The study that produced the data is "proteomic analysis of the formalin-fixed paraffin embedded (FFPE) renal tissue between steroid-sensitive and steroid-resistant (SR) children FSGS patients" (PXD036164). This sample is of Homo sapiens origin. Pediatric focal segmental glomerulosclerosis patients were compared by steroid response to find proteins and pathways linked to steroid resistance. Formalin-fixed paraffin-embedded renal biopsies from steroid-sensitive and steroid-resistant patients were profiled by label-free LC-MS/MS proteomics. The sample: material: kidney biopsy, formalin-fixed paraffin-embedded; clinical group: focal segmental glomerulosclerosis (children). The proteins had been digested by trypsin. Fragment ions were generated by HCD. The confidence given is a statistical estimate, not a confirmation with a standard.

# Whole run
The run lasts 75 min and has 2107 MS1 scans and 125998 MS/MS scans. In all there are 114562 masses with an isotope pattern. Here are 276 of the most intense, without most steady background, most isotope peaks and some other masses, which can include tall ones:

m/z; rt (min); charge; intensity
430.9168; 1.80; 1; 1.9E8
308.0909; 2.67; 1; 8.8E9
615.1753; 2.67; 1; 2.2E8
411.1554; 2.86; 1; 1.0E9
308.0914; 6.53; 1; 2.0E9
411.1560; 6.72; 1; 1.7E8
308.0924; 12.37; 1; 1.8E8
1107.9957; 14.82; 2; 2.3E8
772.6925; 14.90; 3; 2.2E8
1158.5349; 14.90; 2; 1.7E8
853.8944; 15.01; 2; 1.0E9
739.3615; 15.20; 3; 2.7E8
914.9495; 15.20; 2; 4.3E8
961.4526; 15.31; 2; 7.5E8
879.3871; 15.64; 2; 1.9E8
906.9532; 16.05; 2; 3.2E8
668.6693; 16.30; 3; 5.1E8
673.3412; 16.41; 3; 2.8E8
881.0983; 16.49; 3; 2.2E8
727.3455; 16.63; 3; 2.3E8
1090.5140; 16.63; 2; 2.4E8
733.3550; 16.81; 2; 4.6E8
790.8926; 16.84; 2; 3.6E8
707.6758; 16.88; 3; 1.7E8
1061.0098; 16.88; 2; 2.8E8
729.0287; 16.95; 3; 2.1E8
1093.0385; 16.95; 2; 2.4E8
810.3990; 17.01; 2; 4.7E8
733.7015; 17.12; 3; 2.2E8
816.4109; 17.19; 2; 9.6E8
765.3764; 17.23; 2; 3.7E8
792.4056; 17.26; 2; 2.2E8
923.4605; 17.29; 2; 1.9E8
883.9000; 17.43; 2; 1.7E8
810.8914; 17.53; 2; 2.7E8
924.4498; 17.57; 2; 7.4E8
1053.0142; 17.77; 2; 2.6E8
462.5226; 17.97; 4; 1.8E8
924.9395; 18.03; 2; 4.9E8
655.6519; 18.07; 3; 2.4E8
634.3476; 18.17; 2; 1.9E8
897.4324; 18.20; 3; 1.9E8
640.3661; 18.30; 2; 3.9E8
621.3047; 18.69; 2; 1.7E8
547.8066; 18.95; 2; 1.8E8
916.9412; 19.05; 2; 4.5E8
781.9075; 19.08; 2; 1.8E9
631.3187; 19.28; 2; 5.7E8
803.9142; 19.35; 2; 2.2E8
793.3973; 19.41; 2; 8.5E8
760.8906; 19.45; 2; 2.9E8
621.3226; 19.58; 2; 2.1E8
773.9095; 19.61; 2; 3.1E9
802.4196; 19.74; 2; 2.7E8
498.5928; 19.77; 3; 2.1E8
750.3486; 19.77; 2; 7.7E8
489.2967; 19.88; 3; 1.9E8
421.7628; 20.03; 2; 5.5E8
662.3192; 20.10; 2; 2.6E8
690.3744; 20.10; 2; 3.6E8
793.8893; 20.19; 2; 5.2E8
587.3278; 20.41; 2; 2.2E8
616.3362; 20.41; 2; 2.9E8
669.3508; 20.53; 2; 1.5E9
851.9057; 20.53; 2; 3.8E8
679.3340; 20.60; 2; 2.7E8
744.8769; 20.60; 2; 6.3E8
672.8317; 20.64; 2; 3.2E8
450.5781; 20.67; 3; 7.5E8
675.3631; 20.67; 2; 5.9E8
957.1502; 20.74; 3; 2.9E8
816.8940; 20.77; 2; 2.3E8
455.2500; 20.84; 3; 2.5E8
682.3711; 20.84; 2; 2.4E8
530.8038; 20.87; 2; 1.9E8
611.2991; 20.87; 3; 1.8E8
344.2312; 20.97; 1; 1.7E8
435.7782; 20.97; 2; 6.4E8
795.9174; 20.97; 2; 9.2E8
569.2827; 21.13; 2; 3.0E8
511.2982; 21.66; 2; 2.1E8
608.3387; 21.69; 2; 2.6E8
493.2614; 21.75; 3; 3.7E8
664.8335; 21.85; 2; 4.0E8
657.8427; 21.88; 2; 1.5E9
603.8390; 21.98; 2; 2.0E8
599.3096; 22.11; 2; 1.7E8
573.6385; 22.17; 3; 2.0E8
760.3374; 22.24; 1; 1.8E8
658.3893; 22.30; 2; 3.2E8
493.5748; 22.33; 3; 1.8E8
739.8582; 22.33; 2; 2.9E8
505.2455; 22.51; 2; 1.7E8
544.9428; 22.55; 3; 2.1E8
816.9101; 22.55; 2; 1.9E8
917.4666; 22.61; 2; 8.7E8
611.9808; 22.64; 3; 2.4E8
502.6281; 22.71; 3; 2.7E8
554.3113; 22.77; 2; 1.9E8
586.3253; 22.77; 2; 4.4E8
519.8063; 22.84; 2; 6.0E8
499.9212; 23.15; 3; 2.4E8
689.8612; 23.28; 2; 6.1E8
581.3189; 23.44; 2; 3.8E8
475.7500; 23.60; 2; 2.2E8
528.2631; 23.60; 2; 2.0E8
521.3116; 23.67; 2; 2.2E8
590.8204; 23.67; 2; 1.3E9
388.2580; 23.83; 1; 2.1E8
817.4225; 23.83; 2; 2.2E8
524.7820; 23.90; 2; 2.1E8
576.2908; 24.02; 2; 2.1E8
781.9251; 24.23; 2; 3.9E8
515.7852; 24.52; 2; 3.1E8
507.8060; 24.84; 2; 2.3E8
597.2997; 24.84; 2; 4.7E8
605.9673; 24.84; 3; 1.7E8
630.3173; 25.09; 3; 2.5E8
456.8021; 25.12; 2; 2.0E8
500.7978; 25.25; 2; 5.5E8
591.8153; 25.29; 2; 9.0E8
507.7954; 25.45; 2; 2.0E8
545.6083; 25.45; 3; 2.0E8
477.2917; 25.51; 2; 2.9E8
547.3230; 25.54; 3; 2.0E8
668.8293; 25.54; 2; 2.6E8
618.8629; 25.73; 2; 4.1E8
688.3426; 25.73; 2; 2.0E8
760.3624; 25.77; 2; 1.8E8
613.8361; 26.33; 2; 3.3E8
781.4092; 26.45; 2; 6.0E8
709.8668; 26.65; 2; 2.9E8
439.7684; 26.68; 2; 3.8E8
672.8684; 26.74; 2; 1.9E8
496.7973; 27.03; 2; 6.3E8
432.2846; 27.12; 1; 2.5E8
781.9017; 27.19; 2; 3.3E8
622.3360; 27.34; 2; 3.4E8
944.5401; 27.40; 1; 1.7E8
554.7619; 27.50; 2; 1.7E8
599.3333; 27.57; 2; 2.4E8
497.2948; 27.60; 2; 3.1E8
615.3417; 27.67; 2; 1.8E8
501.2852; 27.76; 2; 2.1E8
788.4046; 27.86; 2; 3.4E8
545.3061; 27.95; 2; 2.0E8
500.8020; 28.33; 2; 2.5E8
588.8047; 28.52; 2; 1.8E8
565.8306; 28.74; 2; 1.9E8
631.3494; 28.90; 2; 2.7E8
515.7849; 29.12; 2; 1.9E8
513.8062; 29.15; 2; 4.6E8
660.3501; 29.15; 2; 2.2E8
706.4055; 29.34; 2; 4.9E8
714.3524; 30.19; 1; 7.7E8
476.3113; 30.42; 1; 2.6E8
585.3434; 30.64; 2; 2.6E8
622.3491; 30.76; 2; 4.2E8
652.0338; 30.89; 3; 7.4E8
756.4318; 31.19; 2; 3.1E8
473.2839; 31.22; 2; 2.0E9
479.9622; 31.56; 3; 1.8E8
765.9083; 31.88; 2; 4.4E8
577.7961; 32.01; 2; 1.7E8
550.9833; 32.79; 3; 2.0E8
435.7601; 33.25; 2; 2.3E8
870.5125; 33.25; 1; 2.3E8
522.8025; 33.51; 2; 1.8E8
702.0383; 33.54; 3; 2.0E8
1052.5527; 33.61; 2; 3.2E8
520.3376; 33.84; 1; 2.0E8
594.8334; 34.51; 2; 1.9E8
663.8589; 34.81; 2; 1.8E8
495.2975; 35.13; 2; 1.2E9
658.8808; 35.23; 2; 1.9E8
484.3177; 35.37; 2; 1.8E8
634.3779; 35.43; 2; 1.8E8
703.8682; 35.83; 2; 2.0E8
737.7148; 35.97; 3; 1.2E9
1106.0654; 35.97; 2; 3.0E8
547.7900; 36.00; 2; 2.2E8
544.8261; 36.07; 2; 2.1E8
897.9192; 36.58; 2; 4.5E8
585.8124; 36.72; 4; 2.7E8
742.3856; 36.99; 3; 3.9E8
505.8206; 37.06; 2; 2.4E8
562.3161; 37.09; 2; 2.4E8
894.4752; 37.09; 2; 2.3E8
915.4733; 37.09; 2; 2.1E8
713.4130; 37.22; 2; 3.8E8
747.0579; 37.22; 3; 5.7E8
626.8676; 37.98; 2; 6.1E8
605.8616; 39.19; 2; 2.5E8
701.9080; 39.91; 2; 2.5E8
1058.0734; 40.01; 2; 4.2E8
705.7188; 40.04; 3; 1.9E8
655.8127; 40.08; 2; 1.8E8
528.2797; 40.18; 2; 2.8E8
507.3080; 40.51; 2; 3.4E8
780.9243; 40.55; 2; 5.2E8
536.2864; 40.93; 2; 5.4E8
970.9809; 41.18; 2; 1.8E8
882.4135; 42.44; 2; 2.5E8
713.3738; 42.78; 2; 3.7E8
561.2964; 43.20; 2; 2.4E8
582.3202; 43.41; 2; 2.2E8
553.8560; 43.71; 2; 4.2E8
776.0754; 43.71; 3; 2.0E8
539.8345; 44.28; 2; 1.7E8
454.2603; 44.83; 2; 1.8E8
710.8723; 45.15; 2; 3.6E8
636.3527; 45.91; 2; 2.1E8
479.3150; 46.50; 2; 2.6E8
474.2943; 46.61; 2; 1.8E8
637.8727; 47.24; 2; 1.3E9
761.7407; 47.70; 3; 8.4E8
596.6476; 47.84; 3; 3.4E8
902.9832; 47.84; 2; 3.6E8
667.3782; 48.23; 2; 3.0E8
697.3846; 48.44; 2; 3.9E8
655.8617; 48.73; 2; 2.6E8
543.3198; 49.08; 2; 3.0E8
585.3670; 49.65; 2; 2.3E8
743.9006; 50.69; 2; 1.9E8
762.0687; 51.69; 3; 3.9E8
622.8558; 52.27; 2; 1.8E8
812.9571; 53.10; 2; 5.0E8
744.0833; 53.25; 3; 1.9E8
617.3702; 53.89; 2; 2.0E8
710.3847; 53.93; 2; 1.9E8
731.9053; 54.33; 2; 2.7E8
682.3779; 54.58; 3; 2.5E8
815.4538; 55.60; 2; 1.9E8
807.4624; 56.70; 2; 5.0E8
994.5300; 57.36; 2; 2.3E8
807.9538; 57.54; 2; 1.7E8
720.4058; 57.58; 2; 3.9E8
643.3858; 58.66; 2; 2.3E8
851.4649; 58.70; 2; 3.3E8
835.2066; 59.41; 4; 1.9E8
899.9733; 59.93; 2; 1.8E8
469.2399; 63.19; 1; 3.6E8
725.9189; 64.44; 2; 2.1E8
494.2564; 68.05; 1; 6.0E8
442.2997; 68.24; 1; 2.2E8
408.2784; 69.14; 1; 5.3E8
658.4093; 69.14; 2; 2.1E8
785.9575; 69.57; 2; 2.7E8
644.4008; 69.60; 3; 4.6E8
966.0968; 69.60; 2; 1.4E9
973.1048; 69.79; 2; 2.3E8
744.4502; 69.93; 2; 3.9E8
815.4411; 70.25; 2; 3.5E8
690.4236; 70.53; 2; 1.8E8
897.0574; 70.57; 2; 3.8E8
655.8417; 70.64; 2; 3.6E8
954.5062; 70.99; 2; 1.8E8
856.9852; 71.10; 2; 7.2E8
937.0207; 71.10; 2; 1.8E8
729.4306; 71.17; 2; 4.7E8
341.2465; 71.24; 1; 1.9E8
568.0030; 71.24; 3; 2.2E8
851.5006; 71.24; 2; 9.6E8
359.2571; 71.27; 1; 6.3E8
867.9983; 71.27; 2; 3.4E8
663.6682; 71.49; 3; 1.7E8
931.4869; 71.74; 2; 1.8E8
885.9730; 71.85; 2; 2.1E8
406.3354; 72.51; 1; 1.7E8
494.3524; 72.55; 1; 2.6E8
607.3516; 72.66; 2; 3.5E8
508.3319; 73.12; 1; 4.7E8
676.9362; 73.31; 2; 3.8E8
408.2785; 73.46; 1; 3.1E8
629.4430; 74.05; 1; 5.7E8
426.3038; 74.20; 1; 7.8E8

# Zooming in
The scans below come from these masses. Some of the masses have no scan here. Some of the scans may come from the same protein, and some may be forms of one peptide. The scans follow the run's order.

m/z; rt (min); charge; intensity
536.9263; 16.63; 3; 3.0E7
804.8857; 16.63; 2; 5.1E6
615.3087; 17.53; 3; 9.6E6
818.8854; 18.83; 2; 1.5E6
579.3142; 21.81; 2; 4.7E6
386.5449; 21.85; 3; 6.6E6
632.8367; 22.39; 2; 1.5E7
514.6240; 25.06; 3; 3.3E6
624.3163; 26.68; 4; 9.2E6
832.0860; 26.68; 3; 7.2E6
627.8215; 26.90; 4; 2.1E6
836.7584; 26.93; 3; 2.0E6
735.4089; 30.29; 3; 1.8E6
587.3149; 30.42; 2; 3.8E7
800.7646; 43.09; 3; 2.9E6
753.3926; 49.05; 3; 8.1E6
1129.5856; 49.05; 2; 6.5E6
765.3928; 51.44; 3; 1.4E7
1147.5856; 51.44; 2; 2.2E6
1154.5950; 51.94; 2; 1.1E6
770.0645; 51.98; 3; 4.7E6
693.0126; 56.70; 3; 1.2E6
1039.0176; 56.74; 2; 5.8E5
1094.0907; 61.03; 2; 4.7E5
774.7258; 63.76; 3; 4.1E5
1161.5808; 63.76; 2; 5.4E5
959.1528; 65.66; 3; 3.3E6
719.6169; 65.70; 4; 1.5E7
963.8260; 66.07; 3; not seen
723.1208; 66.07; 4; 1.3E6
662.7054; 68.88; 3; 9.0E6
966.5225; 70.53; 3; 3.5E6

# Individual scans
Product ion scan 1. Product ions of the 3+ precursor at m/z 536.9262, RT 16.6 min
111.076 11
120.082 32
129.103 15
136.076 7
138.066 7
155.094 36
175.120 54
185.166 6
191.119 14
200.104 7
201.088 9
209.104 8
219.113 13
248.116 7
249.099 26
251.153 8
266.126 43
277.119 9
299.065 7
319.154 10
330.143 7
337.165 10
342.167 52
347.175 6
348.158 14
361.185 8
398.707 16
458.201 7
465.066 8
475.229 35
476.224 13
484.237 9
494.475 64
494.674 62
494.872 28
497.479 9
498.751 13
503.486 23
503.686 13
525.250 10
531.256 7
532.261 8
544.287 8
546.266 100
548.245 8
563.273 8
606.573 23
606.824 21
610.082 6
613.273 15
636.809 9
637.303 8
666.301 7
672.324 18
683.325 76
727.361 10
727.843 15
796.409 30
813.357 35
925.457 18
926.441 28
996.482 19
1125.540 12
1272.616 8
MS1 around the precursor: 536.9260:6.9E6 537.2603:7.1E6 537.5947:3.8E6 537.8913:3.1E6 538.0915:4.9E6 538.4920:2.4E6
Call: HQAFEAELHANADR
Posterior probability: 99%
Alternative assignments: none close
Protein: Spectrin alpha chain, non-erythrocytic 1 (SPTAN1, Q13813)
Fragment annotation:
120.08: imm F
175.12: y_1
191.12: int AF-CO
200.10: int QA
201.09: int EA
209.10: int HA
219.11: int AF
248.12: b_2-H2O
249.10: b_2-NH3
251.15: int LH
266.13: b_2
277.12: int FE
319.15: b_3-H2O
337.17: b_3
342.17: y_6++
347.18: int QAF
348.16: int AFE
361.19: y_3
398.71: y_7++
458.20: y_4-NH3
475.23: y_4
484.24: b_4
498.75: y_9++
531.26: p-NH3+++
532.26: b_9++
546.27: y_5
563.27: y_10++
613.27: b_5
636.81: y_11++
666.30: b_6-H2O
672.32: y_12++
683.33: y_6
727.36: y_13-H2O++
727.84: y_13-NH3++
796.41: y_7
813.36: b_7
925.46: y_8
926.44: b_8
996.48: y_9
1125.54: y_10
1272.62: y_11

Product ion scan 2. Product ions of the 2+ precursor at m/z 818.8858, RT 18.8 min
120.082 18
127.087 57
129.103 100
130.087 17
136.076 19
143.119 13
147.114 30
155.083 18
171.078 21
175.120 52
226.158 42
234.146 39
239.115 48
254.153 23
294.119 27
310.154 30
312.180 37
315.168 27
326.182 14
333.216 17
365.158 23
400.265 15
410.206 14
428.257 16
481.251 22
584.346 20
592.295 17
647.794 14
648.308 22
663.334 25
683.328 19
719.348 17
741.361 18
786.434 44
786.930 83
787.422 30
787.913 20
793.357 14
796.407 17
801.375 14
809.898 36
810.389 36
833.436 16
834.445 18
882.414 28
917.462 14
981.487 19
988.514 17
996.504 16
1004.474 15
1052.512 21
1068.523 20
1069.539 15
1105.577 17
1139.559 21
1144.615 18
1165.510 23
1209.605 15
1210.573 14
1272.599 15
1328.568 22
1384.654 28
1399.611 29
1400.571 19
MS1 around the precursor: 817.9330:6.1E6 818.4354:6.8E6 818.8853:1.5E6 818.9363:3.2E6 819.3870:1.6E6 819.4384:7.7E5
Call: [Formyl]-HQAFEAELHANADR
Posterior probability: 35%
Alternative assignments: something unlisted (confidence 65%)
Protein: Spectrin alpha chain, non-erythrocytic 1 (SPTAN1, Q13813), if the peptide is right
Fragment annotation:
120.08: imm F
175.12: y_1
294.12: b_2
365.16: b_3
683.33: y_6
796.41: y_7
996.50: y_9
1272.60: y_11

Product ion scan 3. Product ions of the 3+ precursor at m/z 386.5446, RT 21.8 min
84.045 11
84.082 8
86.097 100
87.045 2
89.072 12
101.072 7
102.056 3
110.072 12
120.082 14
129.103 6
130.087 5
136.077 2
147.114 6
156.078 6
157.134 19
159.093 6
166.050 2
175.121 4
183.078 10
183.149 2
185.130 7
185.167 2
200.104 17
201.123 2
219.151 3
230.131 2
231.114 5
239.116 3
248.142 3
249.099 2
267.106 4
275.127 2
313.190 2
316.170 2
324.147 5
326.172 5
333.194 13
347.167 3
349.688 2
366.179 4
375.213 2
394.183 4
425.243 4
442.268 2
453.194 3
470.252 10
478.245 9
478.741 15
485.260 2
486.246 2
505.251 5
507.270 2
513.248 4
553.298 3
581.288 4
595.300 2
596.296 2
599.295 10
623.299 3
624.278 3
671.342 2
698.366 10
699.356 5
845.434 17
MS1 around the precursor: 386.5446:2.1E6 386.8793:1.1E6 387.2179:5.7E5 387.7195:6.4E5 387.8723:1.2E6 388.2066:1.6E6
Call: LAQFVEHWK
Posterior probability: 99%
Alternative assignments: none close
Protein: Spectrin alpha chain, non-erythrocytic 1 (SPTAN1, Q13813)
Fragment annotation:
84.05: imm E-H2O
84.08: imm K-NH3
86.10: imm L/I
101.07: imm Q
102.06: imm E
110.07: imm H
120.08: imm F
129.10: y_1-H2O
130.09: y_1-NH3
147.11: y_1
157.13: a_2
159.09: imm W
185.13: b_2
200.10: int AQ
313.19: b_3
316.17: y_2-NH3
324.15: int HW
333.19: y_2
349.69: y_5++
366.18: int VEH
453.19: int EHW
470.25: y_3
478.25: y_7-H2O++
478.74: y_7-NH3++
513.25: int FVEH
581.29: y_4-H2O
599.30: y_4
671.34: b_6-NH3
698.37: y_5
845.43: y_6

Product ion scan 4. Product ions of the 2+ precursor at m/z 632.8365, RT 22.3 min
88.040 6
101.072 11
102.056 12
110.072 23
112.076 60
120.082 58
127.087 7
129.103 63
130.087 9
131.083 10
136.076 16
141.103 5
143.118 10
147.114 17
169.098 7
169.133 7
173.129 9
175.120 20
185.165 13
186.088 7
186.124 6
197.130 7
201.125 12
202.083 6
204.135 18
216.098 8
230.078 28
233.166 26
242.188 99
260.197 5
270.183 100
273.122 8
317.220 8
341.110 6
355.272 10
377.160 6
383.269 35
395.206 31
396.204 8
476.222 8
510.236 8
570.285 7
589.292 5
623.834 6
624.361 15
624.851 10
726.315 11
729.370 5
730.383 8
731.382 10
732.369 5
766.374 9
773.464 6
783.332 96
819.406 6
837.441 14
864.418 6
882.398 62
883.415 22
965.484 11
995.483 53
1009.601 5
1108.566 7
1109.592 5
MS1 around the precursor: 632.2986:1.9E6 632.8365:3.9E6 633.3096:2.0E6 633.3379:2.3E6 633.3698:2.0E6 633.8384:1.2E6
Call: K[Formyl]LLVGSEDYGR
Posterior probability: 90%
Alternative assignments: none close
Protein: Spectrin alpha chain, non-erythrocytic 1 (SPTAN1, Q13813)
Fragment annotation:
88.04: imm D
102.06: imm E
129.10: a_1
136.08: imm Y
175.12: y_1
242.19: a_2
270.18: b_2
355.27: a_3
383.27: b_3
395.21: y_3
510.24: y_4
623.83: p-H2O++
726.32: y_6
783.33: y_7
882.40: y_8
995.48: y_9
1108.57: y_10

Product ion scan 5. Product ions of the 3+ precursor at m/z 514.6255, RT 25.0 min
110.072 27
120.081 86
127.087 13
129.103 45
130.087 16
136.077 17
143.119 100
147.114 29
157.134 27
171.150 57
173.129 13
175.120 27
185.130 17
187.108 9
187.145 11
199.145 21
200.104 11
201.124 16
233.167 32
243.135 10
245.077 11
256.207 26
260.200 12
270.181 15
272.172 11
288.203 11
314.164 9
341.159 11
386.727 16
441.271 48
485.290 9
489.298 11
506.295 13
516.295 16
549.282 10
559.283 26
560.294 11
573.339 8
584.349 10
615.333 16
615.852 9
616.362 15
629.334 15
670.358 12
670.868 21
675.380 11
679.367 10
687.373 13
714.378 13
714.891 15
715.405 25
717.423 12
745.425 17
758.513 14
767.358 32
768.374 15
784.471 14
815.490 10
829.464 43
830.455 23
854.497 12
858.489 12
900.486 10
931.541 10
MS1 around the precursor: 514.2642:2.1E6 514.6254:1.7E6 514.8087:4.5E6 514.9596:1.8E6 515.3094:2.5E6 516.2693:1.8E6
Relative to scan 3, the neutral mass is about 384.24 Da heavier. Recurring here: that scan's b_2 and y_1. Shifted by that mass: scan 3's y_2 to 717.42 (y_5 here), y_3 to 854.50 (y_6 here).
Call: LAQFVEHWK[Methyl]ELK
Posterior probability: 55%
Alternative assignments: LAQFVEHWKE[Methyl]LK (confidence 20%); something unlisted (confidence 25%)
The site of the modification is ambiguous.
Protein: Spectrin alpha chain, non-erythrocytic 1 (SPTAN1, Q13813), if the peptide is right
Fragment annotation for the first candidate:
110.07: imm H
120.08: imm F
129.10: y_1-H2O
130.09: y_1-NH3
147.11: y_1
157.13: a_2
185.13: b_2
260.20: y_2
615.33: y_9++
670.36: b_6-H2O
670.87: y_10-NH3++
679.37: y_10++
714.89: y_11++
717.42: y_5
854.50: y_6

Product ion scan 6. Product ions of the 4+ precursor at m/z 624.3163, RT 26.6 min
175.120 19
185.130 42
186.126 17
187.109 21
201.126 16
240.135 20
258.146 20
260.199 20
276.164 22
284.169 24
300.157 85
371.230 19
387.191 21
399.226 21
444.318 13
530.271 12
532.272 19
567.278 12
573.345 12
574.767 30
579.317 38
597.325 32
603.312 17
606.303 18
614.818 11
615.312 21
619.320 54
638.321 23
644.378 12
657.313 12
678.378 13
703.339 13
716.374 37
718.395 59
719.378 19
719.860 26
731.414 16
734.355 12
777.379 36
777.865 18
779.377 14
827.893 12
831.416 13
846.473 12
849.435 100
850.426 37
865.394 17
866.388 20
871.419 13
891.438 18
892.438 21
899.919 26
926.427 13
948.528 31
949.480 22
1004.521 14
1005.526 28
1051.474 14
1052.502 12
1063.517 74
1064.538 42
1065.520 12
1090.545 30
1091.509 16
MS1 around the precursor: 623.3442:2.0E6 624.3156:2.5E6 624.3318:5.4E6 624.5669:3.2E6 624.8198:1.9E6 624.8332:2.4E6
Call: EKEPIVGSTDYGKDEDSAEALLK
Posterior probability: 99%
Alternative assignments: none close
Protein: Spectrin alpha chain, non-erythrocytic 1 (SPTAN1, Q13813)
Fragment annotation:
240.14: b_2-H2O
258.15: b_2
260.20: y_2
387.19: b_3
444.32: y_4
579.32: b_5-H2O
597.33: b_5
638.32: y_12++
678.38: b_6-H2O
703.34: y_20+++
719.86: y_13++
777.38: y_14++
827.89: y_15++
846.47: y_8
871.42: y_16++
899.92: y_17++
1090.55: y_10
Apparently also in the isolation window: ALDVMVSTFHK (2+, m/z 624.33): b_2 185.13, b_3 300.16, b_4 399.23, b_5 530.27, y_5 619.32, b_7 716.37, y_6 718.40, y_7 849.44

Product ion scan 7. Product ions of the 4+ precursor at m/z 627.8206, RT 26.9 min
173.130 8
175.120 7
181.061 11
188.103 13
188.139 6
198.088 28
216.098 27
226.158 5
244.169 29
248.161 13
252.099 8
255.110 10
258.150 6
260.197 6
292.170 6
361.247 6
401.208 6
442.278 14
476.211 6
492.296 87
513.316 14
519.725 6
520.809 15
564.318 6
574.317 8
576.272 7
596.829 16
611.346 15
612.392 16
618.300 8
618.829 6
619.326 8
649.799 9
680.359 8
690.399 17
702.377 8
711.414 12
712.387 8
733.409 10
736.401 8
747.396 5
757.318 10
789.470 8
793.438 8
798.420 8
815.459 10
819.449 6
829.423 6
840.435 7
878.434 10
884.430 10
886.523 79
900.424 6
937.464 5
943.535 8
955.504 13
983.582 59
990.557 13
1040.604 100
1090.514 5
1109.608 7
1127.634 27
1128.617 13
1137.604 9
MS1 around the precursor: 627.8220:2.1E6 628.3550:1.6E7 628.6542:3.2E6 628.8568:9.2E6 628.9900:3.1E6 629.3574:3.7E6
Call: unidentified

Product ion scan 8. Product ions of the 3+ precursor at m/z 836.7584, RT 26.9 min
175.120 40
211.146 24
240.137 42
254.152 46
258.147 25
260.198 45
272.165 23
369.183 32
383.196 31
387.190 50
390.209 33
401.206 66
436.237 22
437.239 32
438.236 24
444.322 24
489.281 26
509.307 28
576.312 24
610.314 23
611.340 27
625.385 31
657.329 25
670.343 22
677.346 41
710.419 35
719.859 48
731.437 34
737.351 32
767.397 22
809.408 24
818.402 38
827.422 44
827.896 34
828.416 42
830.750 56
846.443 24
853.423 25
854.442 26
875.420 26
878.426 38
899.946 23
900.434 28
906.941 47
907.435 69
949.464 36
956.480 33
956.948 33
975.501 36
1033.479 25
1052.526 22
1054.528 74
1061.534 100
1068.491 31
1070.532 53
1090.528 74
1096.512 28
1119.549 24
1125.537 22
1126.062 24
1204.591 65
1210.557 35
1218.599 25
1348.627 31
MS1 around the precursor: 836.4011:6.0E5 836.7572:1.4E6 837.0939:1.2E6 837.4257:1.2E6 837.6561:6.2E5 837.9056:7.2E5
Against scan 6, this peptide measures about 14.02 Da heavier. Shared peaks include scan 6's b_2, y_2, y_4, y_10, y_13++ and y_15++. Moved by the same mass: that scan's b_3 to 401.21, b_5 to 611.34.
Call: EKE[Methyl]PIVGSTDYGKDEDSAEALLK
Posterior probability: 55%
Alternative assignments: EK[Methyl]EPIVGSTDYGKDEDSAEALLK (confidence 20%); E[Methyl]KEPIVGSTDYGKDEDSAEALLK (confidence 10%)
The site of the modification is ambiguous.
Protein: Spectrin alpha chain, non-erythrocytic 1 (SPTAN1, Q13813)
Fragment annotation for the first candidate:
240.14: b_2-H2O
258.15: b_2
260.20: y_2
383.20: b_3-H2O
401.21: b_3
444.32: y_4
611.34: b_5
710.42: b_6
719.86: y_13++
731.44: y_7
827.90: y_15++
830.75: p-H2O+++
846.44: y_8
949.46: y_18++
975.50: y_9
1052.53: b_10-H2O
1054.53: y_20++
1068.49: b_20++
1070.53: b_10
1090.53: y_10
1126.06: y_21++
1218.60: y_11

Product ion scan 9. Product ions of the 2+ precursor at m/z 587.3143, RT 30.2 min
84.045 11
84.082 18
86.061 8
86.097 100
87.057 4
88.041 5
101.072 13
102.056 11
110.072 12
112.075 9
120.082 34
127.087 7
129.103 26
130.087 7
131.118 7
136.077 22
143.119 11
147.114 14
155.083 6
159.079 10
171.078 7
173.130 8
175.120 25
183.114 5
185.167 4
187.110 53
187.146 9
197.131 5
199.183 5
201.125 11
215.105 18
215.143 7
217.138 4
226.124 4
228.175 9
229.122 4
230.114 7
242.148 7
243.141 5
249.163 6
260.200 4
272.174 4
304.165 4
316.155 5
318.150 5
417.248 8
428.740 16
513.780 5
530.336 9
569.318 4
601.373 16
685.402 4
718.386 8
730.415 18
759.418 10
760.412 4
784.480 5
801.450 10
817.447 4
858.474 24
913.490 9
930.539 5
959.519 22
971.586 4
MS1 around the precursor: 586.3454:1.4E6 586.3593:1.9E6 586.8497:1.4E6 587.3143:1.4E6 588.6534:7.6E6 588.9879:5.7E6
Call: DVTGAEALLER
Posterior probability: 99%
Alternative assignments: none close
Protein: Spectrin alpha chain, non-erythrocytic 1 (SPTAN1, Q13813)
Fragment annotation:
84.05: imm E-H2O
86.10: imm L/I
88.04: a_1
102.06: imm E
159.08: int TG
173.13: int VT-CO
175.12: y_1
183.11: int VT-H2O
187.11: a_2
201.13: int VT
215.11: b_2
230.11: int TGA
304.17: y_2
316.16: b_3
417.25: y_3
530.34: y_4
601.37: y_5
730.42: y_6
801.45: y_7
858.47: y_8
959.52: y_9

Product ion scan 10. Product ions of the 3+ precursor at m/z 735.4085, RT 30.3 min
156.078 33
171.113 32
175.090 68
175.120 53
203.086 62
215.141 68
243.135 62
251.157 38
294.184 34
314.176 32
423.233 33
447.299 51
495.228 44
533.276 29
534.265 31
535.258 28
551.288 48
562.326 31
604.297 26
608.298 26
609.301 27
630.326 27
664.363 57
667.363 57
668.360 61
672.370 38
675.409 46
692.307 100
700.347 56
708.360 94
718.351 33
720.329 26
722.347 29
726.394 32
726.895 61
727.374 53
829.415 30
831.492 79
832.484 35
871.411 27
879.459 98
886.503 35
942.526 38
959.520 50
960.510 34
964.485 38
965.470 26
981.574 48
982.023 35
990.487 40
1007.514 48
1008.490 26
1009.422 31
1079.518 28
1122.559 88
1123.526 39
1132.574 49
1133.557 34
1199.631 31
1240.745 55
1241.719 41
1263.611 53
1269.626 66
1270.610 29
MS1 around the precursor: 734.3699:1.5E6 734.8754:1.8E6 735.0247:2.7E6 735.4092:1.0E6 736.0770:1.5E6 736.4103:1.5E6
Call: LEAELAAHEPAIQGVLDTGK[Methyl]K
Posterior probability: 35%
Alternative assignments: something unlisted (confidence 65%)
Protein: Spectrin alpha chain, non-erythrocytic 1 (SPTAN1, Q13813), if the peptide is right
Fragment annotation:
215.14: a_2
243.14: b_2
314.18: b_3
447.30: y_4
562.33: y_5
675.41: y_6
831.49: y_8
879.46: b_17++
942.53: y_9-NH3
964.49: b_9
1132.57: b_11
1240.75: y_12

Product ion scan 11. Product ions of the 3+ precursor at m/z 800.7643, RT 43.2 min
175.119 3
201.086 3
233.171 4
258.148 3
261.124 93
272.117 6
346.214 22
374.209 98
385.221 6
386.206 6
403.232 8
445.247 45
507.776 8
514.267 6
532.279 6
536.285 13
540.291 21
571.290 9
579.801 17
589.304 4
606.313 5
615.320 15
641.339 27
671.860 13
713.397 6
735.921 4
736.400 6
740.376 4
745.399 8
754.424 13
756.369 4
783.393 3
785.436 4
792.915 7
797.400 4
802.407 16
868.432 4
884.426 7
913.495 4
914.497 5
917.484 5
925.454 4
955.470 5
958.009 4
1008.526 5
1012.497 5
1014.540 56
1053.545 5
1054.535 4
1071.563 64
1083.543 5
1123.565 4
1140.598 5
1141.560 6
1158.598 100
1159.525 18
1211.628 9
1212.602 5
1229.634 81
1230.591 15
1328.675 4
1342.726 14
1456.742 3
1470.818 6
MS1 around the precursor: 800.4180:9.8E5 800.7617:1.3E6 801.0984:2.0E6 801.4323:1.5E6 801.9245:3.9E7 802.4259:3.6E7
Call: EAALTSEEVGADLEQVEVLQK[Methyl]K
Posterior probability: 15%
Alternative assignments: EAALTSEEVGADLEQVE[Methyl]VLQKK (confidence 5%); EAALTSEEVGADLE[Methyl]QVEVLQKK (confidence 5%); something unlisted (confidence 75%)
The site of the modification is ambiguous.
Protein: Spectrin alpha chain, non-erythrocytic 1 (SPTAN1, Q13813), if the peptide is right
Fragment annotation for the first candidate:
201.09: b_2
735.92: y_13++
785.44: y_14++
914.50: y_16++
958.01: y_17++
1008.53: y_18++
1470.82: y_13

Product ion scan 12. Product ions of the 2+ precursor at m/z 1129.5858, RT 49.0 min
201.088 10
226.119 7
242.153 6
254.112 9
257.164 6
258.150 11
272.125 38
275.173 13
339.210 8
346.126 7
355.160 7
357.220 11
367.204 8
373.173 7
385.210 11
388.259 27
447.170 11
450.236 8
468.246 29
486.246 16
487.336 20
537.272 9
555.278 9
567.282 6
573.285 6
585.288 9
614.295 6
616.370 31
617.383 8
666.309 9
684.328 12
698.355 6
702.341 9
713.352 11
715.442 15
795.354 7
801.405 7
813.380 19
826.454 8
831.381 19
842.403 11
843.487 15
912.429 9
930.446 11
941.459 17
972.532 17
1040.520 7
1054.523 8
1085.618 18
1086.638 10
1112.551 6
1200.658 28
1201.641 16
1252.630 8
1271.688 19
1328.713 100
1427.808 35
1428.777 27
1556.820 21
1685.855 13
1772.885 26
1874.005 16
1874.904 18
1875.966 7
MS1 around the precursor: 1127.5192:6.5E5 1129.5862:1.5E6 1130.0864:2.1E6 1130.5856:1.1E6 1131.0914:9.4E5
Call: EAALTSEEVGADLEQVEVLQK
Posterior probability: 99%
Alternative assignments: none close
Protein: Spectrin alpha chain, non-erythrocytic 1 (SPTAN1, Q13813)
Fragment annotation:
201.09: b_2
242.15: int LQ
254.11: b_3-H2O
257.16: y_2-H2O
258.15: y_2-NH3
272.13: b_3
275.17: y_2
346.13: int SEE
367.20: b_4-H2O
385.21: b_4
388.26: y_3
468.25: b_5-H2O
486.25: b_5
555.28: b_6-H2O
573.29: b_6
616.37: y_5
684.33: b_7-H2O
702.34: b_7
715.44: y_6
826.45: y_7-NH3
831.38: b_8
843.49: y_7
912.43: b_9-H2O
930.45: b_9
972.53: y_8
1085.62: y_9
1200.66: y_10
1271.69: y_11
1328.71: y_12
1556.82: y_14
1685.86: y_15
1772.89: y_16

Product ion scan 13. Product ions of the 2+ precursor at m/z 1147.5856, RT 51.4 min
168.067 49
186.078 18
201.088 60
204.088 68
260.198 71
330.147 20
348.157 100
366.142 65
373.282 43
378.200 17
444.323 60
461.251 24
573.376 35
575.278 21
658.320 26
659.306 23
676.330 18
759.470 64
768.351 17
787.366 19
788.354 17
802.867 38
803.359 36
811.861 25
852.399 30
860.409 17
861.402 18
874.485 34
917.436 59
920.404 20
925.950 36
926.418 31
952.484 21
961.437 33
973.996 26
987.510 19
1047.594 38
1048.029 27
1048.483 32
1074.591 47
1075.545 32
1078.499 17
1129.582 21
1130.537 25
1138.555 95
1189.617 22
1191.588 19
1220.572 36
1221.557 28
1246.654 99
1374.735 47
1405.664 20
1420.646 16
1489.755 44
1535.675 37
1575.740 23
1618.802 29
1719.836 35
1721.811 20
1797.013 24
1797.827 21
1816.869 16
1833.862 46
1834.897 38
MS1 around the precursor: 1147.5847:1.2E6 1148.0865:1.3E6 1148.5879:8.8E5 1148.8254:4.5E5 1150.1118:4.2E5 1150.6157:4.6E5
Call: EAFLNTEDKGDSLDSVEALIK
Posterior probability: 99%
Alternative assignments: none close
Protein: Spectrin alpha chain, non-erythrocytic 1 (SPTAN1, Q13813)
Fragment annotation:
201.09: b_2
260.20: y_2
330.15: b_3-H2O
348.16: b_3
373.28: y_3
444.32: y_4
575.28: b_5
658.32: b_6-H2O
659.31: b_6-NH3
676.33: b_6
759.47: y_7
768.35: b_14++
787.37: b_7-H2O
788.35: b_7-NH3
802.87: b_15-H2O++
803.36: b_15-NH3++
811.86: b_15++
852.40: b_16-H2O++
861.40: b_16++
874.49: y_8
920.40: b_8
961.44: b_18++
974.00: y_18++
1048.48: b_9
1074.59: y_10
1138.56: p-H2O++
1189.62: y_11
1246.65: y_12
1374.74: y_13
1420.65: b_13
1489.76: y_14
1535.68: b_14
1618.80: y_15
1719.84: y_16
1721.81: b_16
1816.87: y_17-NH3

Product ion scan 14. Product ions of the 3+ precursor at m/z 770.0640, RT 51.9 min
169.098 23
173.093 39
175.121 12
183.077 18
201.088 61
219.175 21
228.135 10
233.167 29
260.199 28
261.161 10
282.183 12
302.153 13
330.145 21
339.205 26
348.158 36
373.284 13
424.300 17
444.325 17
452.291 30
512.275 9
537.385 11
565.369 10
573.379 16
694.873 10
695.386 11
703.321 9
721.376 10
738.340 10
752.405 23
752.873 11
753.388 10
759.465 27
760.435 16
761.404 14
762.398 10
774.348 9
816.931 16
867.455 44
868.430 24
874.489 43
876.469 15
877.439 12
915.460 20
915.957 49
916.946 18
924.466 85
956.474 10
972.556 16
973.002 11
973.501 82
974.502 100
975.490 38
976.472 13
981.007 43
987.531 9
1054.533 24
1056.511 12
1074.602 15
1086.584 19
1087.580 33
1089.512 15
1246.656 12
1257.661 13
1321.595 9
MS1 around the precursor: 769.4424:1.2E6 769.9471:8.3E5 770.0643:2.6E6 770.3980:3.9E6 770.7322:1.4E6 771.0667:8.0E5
Compared with scan 13, this peptide measures about 14.01 Da heavier. Shared peaks include that scan's b_3, y_2, y_3, y_4, y_7, y_8, y_10 and y_12. Shifted by that mass, divided by the ion's charge: scan 13's y_18++ to 981.01.
Call: EAFLNTEDK[Methyl]GDSLDSVEALIK
Posterior probability: 65%
Alternative assignments: EAFLNTED[Methyl]KGDSLDSVEALIK (confidence 20%); something unlisted (confidence 15%)
The site of the modification is ambiguous.
Protein: Spectrin alpha chain, non-erythrocytic 1 (SPTAN1, Q13813)
Fragment annotation for the first candidate:
173.09: a_2
183.08: b_2-H2O
201.09: b_2
228.14: int LN
233.17: int FL-CO
260.20: y_2
261.16: int FL
330.15: b_3-H2O
348.16: b_3
373.28: y_3
444.33: y_4
694.87: y_13++
752.41: y_14++
759.47: y_7
816.93: y_15++
867.46: y_16++
874.49: y_8
915.46: y_17-H2O++
915.96: y_17-NH3++
924.47: y_17++
981.01: y_18++
1054.53: y_19++
1074.60: y_10
1246.66: y_12
1321.60: b_12

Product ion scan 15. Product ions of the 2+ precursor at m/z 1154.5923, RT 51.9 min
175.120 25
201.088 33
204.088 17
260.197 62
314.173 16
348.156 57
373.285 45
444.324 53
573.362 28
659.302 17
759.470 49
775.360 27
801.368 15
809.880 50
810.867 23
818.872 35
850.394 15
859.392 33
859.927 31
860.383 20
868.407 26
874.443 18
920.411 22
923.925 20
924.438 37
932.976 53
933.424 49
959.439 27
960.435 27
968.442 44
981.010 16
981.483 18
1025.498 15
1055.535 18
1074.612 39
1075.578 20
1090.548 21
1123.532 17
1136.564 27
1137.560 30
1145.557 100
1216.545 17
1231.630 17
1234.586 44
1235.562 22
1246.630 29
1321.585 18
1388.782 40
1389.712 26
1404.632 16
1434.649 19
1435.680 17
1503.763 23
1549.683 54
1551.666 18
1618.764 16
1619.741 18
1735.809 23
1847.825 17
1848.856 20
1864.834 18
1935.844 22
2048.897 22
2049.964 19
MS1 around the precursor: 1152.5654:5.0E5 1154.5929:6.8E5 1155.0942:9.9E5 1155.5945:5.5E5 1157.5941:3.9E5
Against scan 13, the neutral mass is about 14.01 Da heavier. Shared peaks include that scan's b_3, b_8, y_2, y_3, y_4, y_7, y_10 and y_12. Shifted by that mass, divided by the ion's charge: scan 13's b_13 to 1434.65, b_14 to 1549.68, b_14++ to 775.36, b_15++ to 818.87, b_16 to 1735.81.
Call: EAFLNTEDK[Methyl]GDSLDSVEALIK
Posterior probability: 70%
Alternative assignments: EAFLNTEDKGD[Methyl]SLDSVEALIK (confidence 15%); something unlisted (confidence 15%)
The site of the modification is ambiguous.
Protein: Spectrin alpha chain, non-erythrocytic 1 (SPTAN1, Q13813)
Fragment annotation for the first candidate:
201.09: b_2
260.20: y_2
314.17: int EAL
348.16: b_3
373.29: y_3
444.32: y_4
573.36: y_5
659.30: b_6-NH3
759.47: y_7
775.36: b_14++
809.88: b_15-H2O++
818.87: b_15++
859.39: b_16-H2O++
868.41: b_16++
920.41: b_8
923.93: b_17-H2O++
959.44: b_18-H2O++
968.44: b_18++
981.01: y_18++
1074.61: y_10
1145.56: p-H2O++
1216.55: b_11-H2O
1246.63: y_12
1321.59: b_12
1388.78: y_13
1434.65: b_13
1503.76: y_14
1549.68: b_14
1735.81: b_16
1847.83: b_17-NH3
1864.83: b_17
1935.84: b_18

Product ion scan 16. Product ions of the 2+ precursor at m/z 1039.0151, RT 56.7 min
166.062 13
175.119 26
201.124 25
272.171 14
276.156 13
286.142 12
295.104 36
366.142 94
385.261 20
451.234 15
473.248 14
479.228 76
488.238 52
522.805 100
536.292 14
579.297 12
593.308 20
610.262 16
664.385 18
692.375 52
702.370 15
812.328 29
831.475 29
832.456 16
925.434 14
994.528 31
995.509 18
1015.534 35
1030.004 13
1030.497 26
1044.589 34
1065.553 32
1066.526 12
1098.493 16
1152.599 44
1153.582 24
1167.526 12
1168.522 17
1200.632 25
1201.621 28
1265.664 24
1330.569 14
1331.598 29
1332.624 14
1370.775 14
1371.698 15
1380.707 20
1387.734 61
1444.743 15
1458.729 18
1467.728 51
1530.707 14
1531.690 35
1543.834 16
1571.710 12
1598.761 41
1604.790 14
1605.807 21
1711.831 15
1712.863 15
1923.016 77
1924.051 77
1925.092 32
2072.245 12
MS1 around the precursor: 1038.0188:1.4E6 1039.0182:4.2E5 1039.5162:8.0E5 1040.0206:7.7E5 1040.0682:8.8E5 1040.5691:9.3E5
Call: [Formyl]-HEALMSDLSAYGSSIQALR
Posterior probability: 90%
Alternative assignments: none close
Protein: Spectrin alpha chain, non-erythrocytic 1 (SPTAN1, Q13813)
Fragment annotation:
166.06: b_1
175.12: y_1
295.10: b_2
366.14: b_3
479.23: b_4
610.26: b_5
812.33: b_7
831.48: y_8
994.53: y_9
1030.00: p-H2O++
1030.50: p-NH3++
1065.55: y_10
1152.60: y_11
1265.66: y_12
1380.71: y_13
1467.73: y_14
1598.76: y_15

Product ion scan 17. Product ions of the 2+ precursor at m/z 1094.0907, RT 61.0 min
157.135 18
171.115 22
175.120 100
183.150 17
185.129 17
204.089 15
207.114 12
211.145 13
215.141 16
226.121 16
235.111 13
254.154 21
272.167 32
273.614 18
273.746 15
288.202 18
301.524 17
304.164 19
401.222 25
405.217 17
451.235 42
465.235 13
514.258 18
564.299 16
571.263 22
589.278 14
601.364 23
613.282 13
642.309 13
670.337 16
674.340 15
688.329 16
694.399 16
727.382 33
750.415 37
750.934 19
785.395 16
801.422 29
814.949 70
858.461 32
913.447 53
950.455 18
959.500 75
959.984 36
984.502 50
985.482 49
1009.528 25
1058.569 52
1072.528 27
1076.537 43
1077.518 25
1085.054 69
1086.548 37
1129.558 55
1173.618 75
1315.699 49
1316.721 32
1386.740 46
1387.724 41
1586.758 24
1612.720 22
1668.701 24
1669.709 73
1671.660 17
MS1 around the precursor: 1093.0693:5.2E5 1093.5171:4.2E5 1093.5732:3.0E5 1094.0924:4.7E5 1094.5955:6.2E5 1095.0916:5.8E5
Relative to scan 9, the neutral mass is about 1013.55 Da heavier. Recurring here: scan 9's y_1, y_2, y_5, y_8 and y_9.
Call: GLVSSDELAK[Methyl]DVTGAEALLER
Posterior probability: 90%
Alternative assignments: none close
Protein: Spectrin alpha chain, non-erythrocytic 1 (SPTAN1, Q13813)
Fragment annotation:
171.12: b_2
175.12: y_1
304.16: y_2
601.36: y_5
750.42: y_14++
785.40: b_16-NH3++
814.95: y_15++
858.46: y_8
959.50: y_9
1058.57: y_10
1085.05: p-H2O++
1129.56: b_11
1173.62: y_11
1315.70: y_12
1386.74: y_13
1586.76: b_16

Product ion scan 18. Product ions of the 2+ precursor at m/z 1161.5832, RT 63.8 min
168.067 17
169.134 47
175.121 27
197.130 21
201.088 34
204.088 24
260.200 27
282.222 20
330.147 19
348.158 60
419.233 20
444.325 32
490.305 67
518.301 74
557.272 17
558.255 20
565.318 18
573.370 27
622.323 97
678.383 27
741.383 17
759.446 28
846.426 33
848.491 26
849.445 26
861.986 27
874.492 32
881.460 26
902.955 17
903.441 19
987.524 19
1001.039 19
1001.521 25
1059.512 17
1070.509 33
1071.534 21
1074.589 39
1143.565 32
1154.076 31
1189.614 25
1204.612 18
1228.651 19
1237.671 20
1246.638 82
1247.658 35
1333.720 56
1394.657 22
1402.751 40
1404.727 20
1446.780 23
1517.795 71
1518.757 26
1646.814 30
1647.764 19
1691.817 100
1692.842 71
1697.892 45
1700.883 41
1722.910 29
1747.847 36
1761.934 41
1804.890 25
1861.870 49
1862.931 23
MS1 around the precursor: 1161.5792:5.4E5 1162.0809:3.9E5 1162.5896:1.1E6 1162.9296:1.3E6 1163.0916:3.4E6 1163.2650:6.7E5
Relative to scan 13, the neutral mass is about 28.00 Da heavier. Shared peaks include that scan's b_2, b_3, y_2, y_4, y_8, y_10, y_11 and y_12. Shifted by that mass: scan 13's y_13 to 1402.75, y_15 to 1646.81, y_16 to 1747.85.
Call: EAFLNTEDK[Formyl]GDSLDSVEALIK
Posterior probability: 90%
Alternative assignments: none close
Protein: Spectrin alpha chain, non-erythrocytic 1 (SPTAN1, Q13813)
Fragment annotation:
201.09: b_2
260.20: y_2
330.15: b_3-H2O
348.16: b_3
444.33: y_4
557.27: b_5-H2O
558.26: b_5-NH3
573.37: y_5
759.45: y_7
874.49: y_8
1074.59: y_10
1189.61: y_11
1228.65: y_12-H2O
1246.64: y_12
1402.75: y_13
1517.80: y_14
1646.81: y_15
1747.85: y_16
1861.87: y_17

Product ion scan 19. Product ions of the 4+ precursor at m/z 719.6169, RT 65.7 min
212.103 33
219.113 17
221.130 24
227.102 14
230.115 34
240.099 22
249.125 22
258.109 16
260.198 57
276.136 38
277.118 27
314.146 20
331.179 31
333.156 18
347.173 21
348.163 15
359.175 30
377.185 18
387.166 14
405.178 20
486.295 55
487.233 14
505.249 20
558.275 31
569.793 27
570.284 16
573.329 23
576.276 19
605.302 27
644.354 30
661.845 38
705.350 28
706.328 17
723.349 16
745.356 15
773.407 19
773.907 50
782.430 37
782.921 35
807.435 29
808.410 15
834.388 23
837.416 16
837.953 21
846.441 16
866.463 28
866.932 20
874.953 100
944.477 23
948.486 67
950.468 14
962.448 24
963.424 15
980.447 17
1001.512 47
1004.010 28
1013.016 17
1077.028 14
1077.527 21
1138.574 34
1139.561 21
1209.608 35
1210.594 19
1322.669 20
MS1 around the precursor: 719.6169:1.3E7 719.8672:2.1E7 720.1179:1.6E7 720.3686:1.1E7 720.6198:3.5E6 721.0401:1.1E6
Call: AGTFQAFEQFGQQLLAHGHYASPEIK
Posterior probability: 99%
Alternative assignments: none close
Protein: Spectrin alpha chain, non-erythrocytic 1 (SPTAN1, Q13813)
Fragment annotation:
212.10: b_3-H2O
219.11: int AF
221.13: int TF-CO
227.10: int PE
230.12: b_3
240.10: int EQ-H2O
249.13: int TF
258.11: int EQ
260.20: y_2
276.14: int FQ
277.12: int FE
314.15: int GQQ
333.16: int QFG
347.17: int FQA
359.18: b_4-H2O
377.19: b_4
387.17: int FEQ-H2O
405.18: int FEQ
486.30: y_4
487.23: b_5-H2O
505.25: b_5
558.28: b_6-H2O
569.79: y_10++
573.33: y_5
576.28: b_6
605.30: y_11++
644.35: y_6
661.85: y_12++
706.33: b_7-NH3
723.35: b_7
773.41: y_14-H2O++
773.91: y_14-NH3++
782.43: y_14++
807.44: y_7
834.39: b_8-H2O
846.44: y_15++
874.95: y_16++
944.48: y_8
948.49: y_17++
962.45: b_9-H2O
963.42: b_9-NH3
980.45: b_9
1001.51: y_9
1004.01: y_18-NH3++
1077.03: y_19++
1077.53: y_19++ M+1
1138.57: y_10
1209.61: y_11
1322.67: y_12

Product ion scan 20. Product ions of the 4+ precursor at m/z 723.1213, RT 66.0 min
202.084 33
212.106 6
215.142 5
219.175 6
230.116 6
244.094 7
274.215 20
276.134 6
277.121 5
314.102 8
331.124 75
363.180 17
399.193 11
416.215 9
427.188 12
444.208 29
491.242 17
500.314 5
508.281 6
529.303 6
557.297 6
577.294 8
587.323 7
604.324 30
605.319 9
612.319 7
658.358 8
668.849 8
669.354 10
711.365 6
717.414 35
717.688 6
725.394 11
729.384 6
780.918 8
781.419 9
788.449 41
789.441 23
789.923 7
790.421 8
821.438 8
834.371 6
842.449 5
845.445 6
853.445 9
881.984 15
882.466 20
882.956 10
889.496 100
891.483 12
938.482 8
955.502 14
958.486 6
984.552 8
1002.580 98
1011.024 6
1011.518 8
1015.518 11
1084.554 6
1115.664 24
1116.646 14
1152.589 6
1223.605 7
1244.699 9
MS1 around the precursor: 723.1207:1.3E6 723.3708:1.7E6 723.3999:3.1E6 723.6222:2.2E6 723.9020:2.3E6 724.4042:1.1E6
Call: AGTFQAFEQFGQQLLAHGHYASPEIK[Methyl]
Posterior probability: 20%
Alternative assignments: AGTFQAFEQFGQQLLAHGHYASPE[Methyl]IK (confidence 15%); something unlisted (confidence 65%)
The site of the modification is ambiguous.
Protein: Spectrin alpha chain, non-erythrocytic 1 (SPTAN1, Q13813), if the peptide is right
Fragment annotation for the first candidate:
212.11: b_3-H2O
230.12: b_3
274.22: y_2
500.31: y_4
612.32: y_11++
668.85: y_12++
669.35: y_12++ M+1
725.39: y_13++
780.92: y_14-NH3++
781.42: y_14-NH3++ M+1
821.44: y_7
834.37: b_8-H2O
853.45: y_15++
955.50: y_17++
958.49: y_8
1011.02: y_18-NH3++
1011.52: y_18-NH3++ M+1
1015.52: y_9
1152.59: y_10
1223.61: y_11

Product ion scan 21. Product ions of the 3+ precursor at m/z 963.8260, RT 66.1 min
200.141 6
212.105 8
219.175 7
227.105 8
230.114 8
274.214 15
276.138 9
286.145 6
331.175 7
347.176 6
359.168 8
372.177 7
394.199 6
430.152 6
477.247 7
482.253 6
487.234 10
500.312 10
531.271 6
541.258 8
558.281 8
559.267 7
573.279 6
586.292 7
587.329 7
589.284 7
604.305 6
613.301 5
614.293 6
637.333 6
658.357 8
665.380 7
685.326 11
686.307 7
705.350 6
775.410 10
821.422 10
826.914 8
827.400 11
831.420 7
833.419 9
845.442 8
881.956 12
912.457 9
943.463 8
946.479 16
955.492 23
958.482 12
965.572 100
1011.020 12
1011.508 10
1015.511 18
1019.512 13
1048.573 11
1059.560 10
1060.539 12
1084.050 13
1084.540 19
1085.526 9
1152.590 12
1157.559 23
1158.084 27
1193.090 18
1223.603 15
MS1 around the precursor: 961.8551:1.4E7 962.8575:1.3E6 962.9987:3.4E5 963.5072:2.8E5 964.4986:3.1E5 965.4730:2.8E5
Call: AGTFQAFEQFGQQLLAHGHYASPEIK[Methyl]
Posterior probability: 25%
Alternative assignments: AGTFQAFEQFGQQLLAHGHYASPE[Methyl]IK (confidence 15%); something unlisted (confidence 60%)
The site of the modification is ambiguous.
Protein: Spectrin alpha chain, non-erythrocytic 1 (SPTAN1, Q13813), if the peptide is right
Fragment annotation for the first candidate:
212.11: b_3-H2O
230.11: b_3
274.21: y_2
359.17: b_4-H2O
487.23: b_5-H2O
500.31: y_4
587.33: y_5
705.35: b_7-H2O
821.42: y_7
881.96: y_16++
946.48: y_17-H2O++
955.49: y_17++
958.48: y_8
1011.02: y_18-NH3++
1015.51: y_9
1019.51: y_18++
1084.05: y_19++
1152.59: y_10
1157.56: y_20++
1193.09: y_21++
1223.60: y_11

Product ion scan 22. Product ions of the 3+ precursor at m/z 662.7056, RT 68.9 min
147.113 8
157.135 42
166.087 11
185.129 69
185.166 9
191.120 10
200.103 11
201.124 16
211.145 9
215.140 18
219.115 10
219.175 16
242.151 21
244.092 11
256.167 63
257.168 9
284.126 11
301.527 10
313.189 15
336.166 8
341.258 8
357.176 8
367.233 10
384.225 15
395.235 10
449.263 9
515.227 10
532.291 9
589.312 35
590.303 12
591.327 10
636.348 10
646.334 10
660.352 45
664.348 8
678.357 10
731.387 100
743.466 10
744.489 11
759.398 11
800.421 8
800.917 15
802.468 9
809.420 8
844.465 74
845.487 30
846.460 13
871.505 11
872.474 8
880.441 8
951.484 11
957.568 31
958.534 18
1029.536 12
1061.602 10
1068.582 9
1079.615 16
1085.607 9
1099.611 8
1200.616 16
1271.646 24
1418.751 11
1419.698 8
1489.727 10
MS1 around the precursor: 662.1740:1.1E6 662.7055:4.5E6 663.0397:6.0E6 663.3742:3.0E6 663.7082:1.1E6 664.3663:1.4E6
Call: no confident match

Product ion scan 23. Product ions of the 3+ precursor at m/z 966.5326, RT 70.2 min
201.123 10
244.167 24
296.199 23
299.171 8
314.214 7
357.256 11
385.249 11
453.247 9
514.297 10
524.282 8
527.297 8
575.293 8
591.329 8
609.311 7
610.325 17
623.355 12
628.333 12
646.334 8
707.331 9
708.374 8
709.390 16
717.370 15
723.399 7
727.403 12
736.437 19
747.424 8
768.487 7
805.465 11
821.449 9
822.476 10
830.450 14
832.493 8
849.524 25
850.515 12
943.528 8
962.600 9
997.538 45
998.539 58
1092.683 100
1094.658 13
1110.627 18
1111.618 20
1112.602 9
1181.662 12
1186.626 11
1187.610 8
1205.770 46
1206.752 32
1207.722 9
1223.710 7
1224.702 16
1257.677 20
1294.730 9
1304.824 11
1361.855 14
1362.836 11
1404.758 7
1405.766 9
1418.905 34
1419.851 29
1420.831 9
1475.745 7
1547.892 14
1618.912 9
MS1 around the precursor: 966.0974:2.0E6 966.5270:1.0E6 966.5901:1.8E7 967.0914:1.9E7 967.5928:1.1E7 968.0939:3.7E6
Call: AINVQEEK[Methyl]IAALQAFADQLIAAGHYAK
Posterior probability: 50%
Alternative assignments: AINVQE[Methyl]EKIAALQAFADQLIAAGHYAK (confidence 20%); AINVQEE[Methyl]KIAALQAFADQLIAAGHYAK (confidence 20%)
The site of the modification is ambiguous.
Protein: Spectrin alpha chain, non-erythrocytic 1 (SPTAN1, Q13813)
Fragment annotation for the first candidate:
201.12: y_2-NH3
299.17: b_3
575.29: y_5
591.33: b_11++
646.33: y_6
717.37: y_7
747.42: b_14++
830.45: y_8
943.53: y_9
1110.63: b_10
1181.66: b_11
1186.63: y_11
1257.68: y_12
1294.73: b_12
1404.76: b_13-H2O
1405.77: b_13-NH3
1475.75: y_14

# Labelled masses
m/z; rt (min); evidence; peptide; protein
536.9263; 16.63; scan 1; HQAFEAELHANADR; SPTAN1
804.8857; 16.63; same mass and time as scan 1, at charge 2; HQAFEAELHANADR; SPTAN1
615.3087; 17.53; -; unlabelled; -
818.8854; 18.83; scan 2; [Formyl]-HQAFEAELHANADR (only a guess); SPTAN1, if the peptide is right
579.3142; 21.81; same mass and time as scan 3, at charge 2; LAQFVEHWK; SPTAN1
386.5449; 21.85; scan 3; LAQFVEHWK; SPTAN1
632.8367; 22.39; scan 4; K[Formyl]LLVGSEDYGR; SPTAN1
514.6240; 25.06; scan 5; LAQFVEHWK[Methyl]ELK (uncertain); SPTAN1, if the peptide is right
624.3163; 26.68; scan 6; EKEPIVGSTDYGKDEDSAEALLK; SPTAN1
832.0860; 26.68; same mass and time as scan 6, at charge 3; EKEPIVGSTDYGKDEDSAEALLK; SPTAN1
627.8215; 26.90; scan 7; unlabelled; -
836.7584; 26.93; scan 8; EKE[Methyl]PIVGSTDYGKDEDSAEALLK (site uncertain); SPTAN1
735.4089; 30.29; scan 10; LEAELAAHEPAIQGVLDTGK[Methyl]K (only a guess); SPTAN1, if the peptide is right
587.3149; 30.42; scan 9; DVTGAEALLER; SPTAN1
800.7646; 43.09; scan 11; EAALTSEEVGADLEQVEVLQK[Methyl]K (only a guess); SPTAN1, if the peptide is right
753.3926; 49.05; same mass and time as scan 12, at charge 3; EAALTSEEVGADLEQVEVLQK; SPTAN1
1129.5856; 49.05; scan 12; EAALTSEEVGADLEQVEVLQK; SPTAN1
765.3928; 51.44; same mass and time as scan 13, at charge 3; EAFLNTEDKGDSLDSVEALIK; SPTAN1
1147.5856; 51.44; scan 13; EAFLNTEDKGDSLDSVEALIK; SPTAN1
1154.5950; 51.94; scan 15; EAFLNTEDK[Methyl]GDSLDSVEALIK (site uncertain); SPTAN1
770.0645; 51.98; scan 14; EAFLNTEDK[Methyl]GDSLDSVEALIK (site uncertain); SPTAN1
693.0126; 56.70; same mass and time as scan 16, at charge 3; [Formyl]-HEALMSDLSAYGSSIQALR; SPTAN1
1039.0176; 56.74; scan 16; [Formyl]-HEALMSDLSAYGSSIQALR; SPTAN1
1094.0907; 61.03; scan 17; GLVSSDELAK[Methyl]DVTGAEALLER; SPTAN1
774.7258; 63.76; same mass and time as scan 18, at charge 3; EAFLNTEDK[Formyl]GDSLDSVEALIK; SPTAN1
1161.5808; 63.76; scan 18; EAFLNTEDK[Formyl]GDSLDSVEALIK; SPTAN1
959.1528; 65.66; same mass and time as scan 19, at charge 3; AGTFQAFEQFGQQLLAHGHYASPEIK; SPTAN1
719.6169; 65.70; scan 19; AGTFQAFEQFGQQLLAHGHYASPEIK; SPTAN1
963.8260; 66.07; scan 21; AGTFQAFEQFGQQLLAHGHYASPEIK[Methyl] (only a guess); SPTAN1, if the peptide is right
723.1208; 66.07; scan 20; AGTFQAFEQFGQQLLAHGHYASPEIK[Methyl] (only a guess); SPTAN1, if the peptide is right
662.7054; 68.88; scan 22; unlabelled; -
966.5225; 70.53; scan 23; AINVQEEK[Methyl]IAALQAFADQLIAAGHYAK (site uncertain); SPTAN1

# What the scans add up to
- Scans 1, 3, 4, 6, 8, 9, 12, 13, 14, 15, 16, 17, 18, 19 and 23: 11 peptides of Spectrin alpha chain, non-erythrocytic 1 (SPTAN1, Q13813). These scans cover residues 908-930, 932-950, 1111-1131, 1360-1380, 1392-1417, 1465-1485, 1493-1519, 1592-1605, 1784-1794 and 1845-1853 of its 2472 residues. Scans 2, 5, 10, 11, 20 and 21 may belong here too.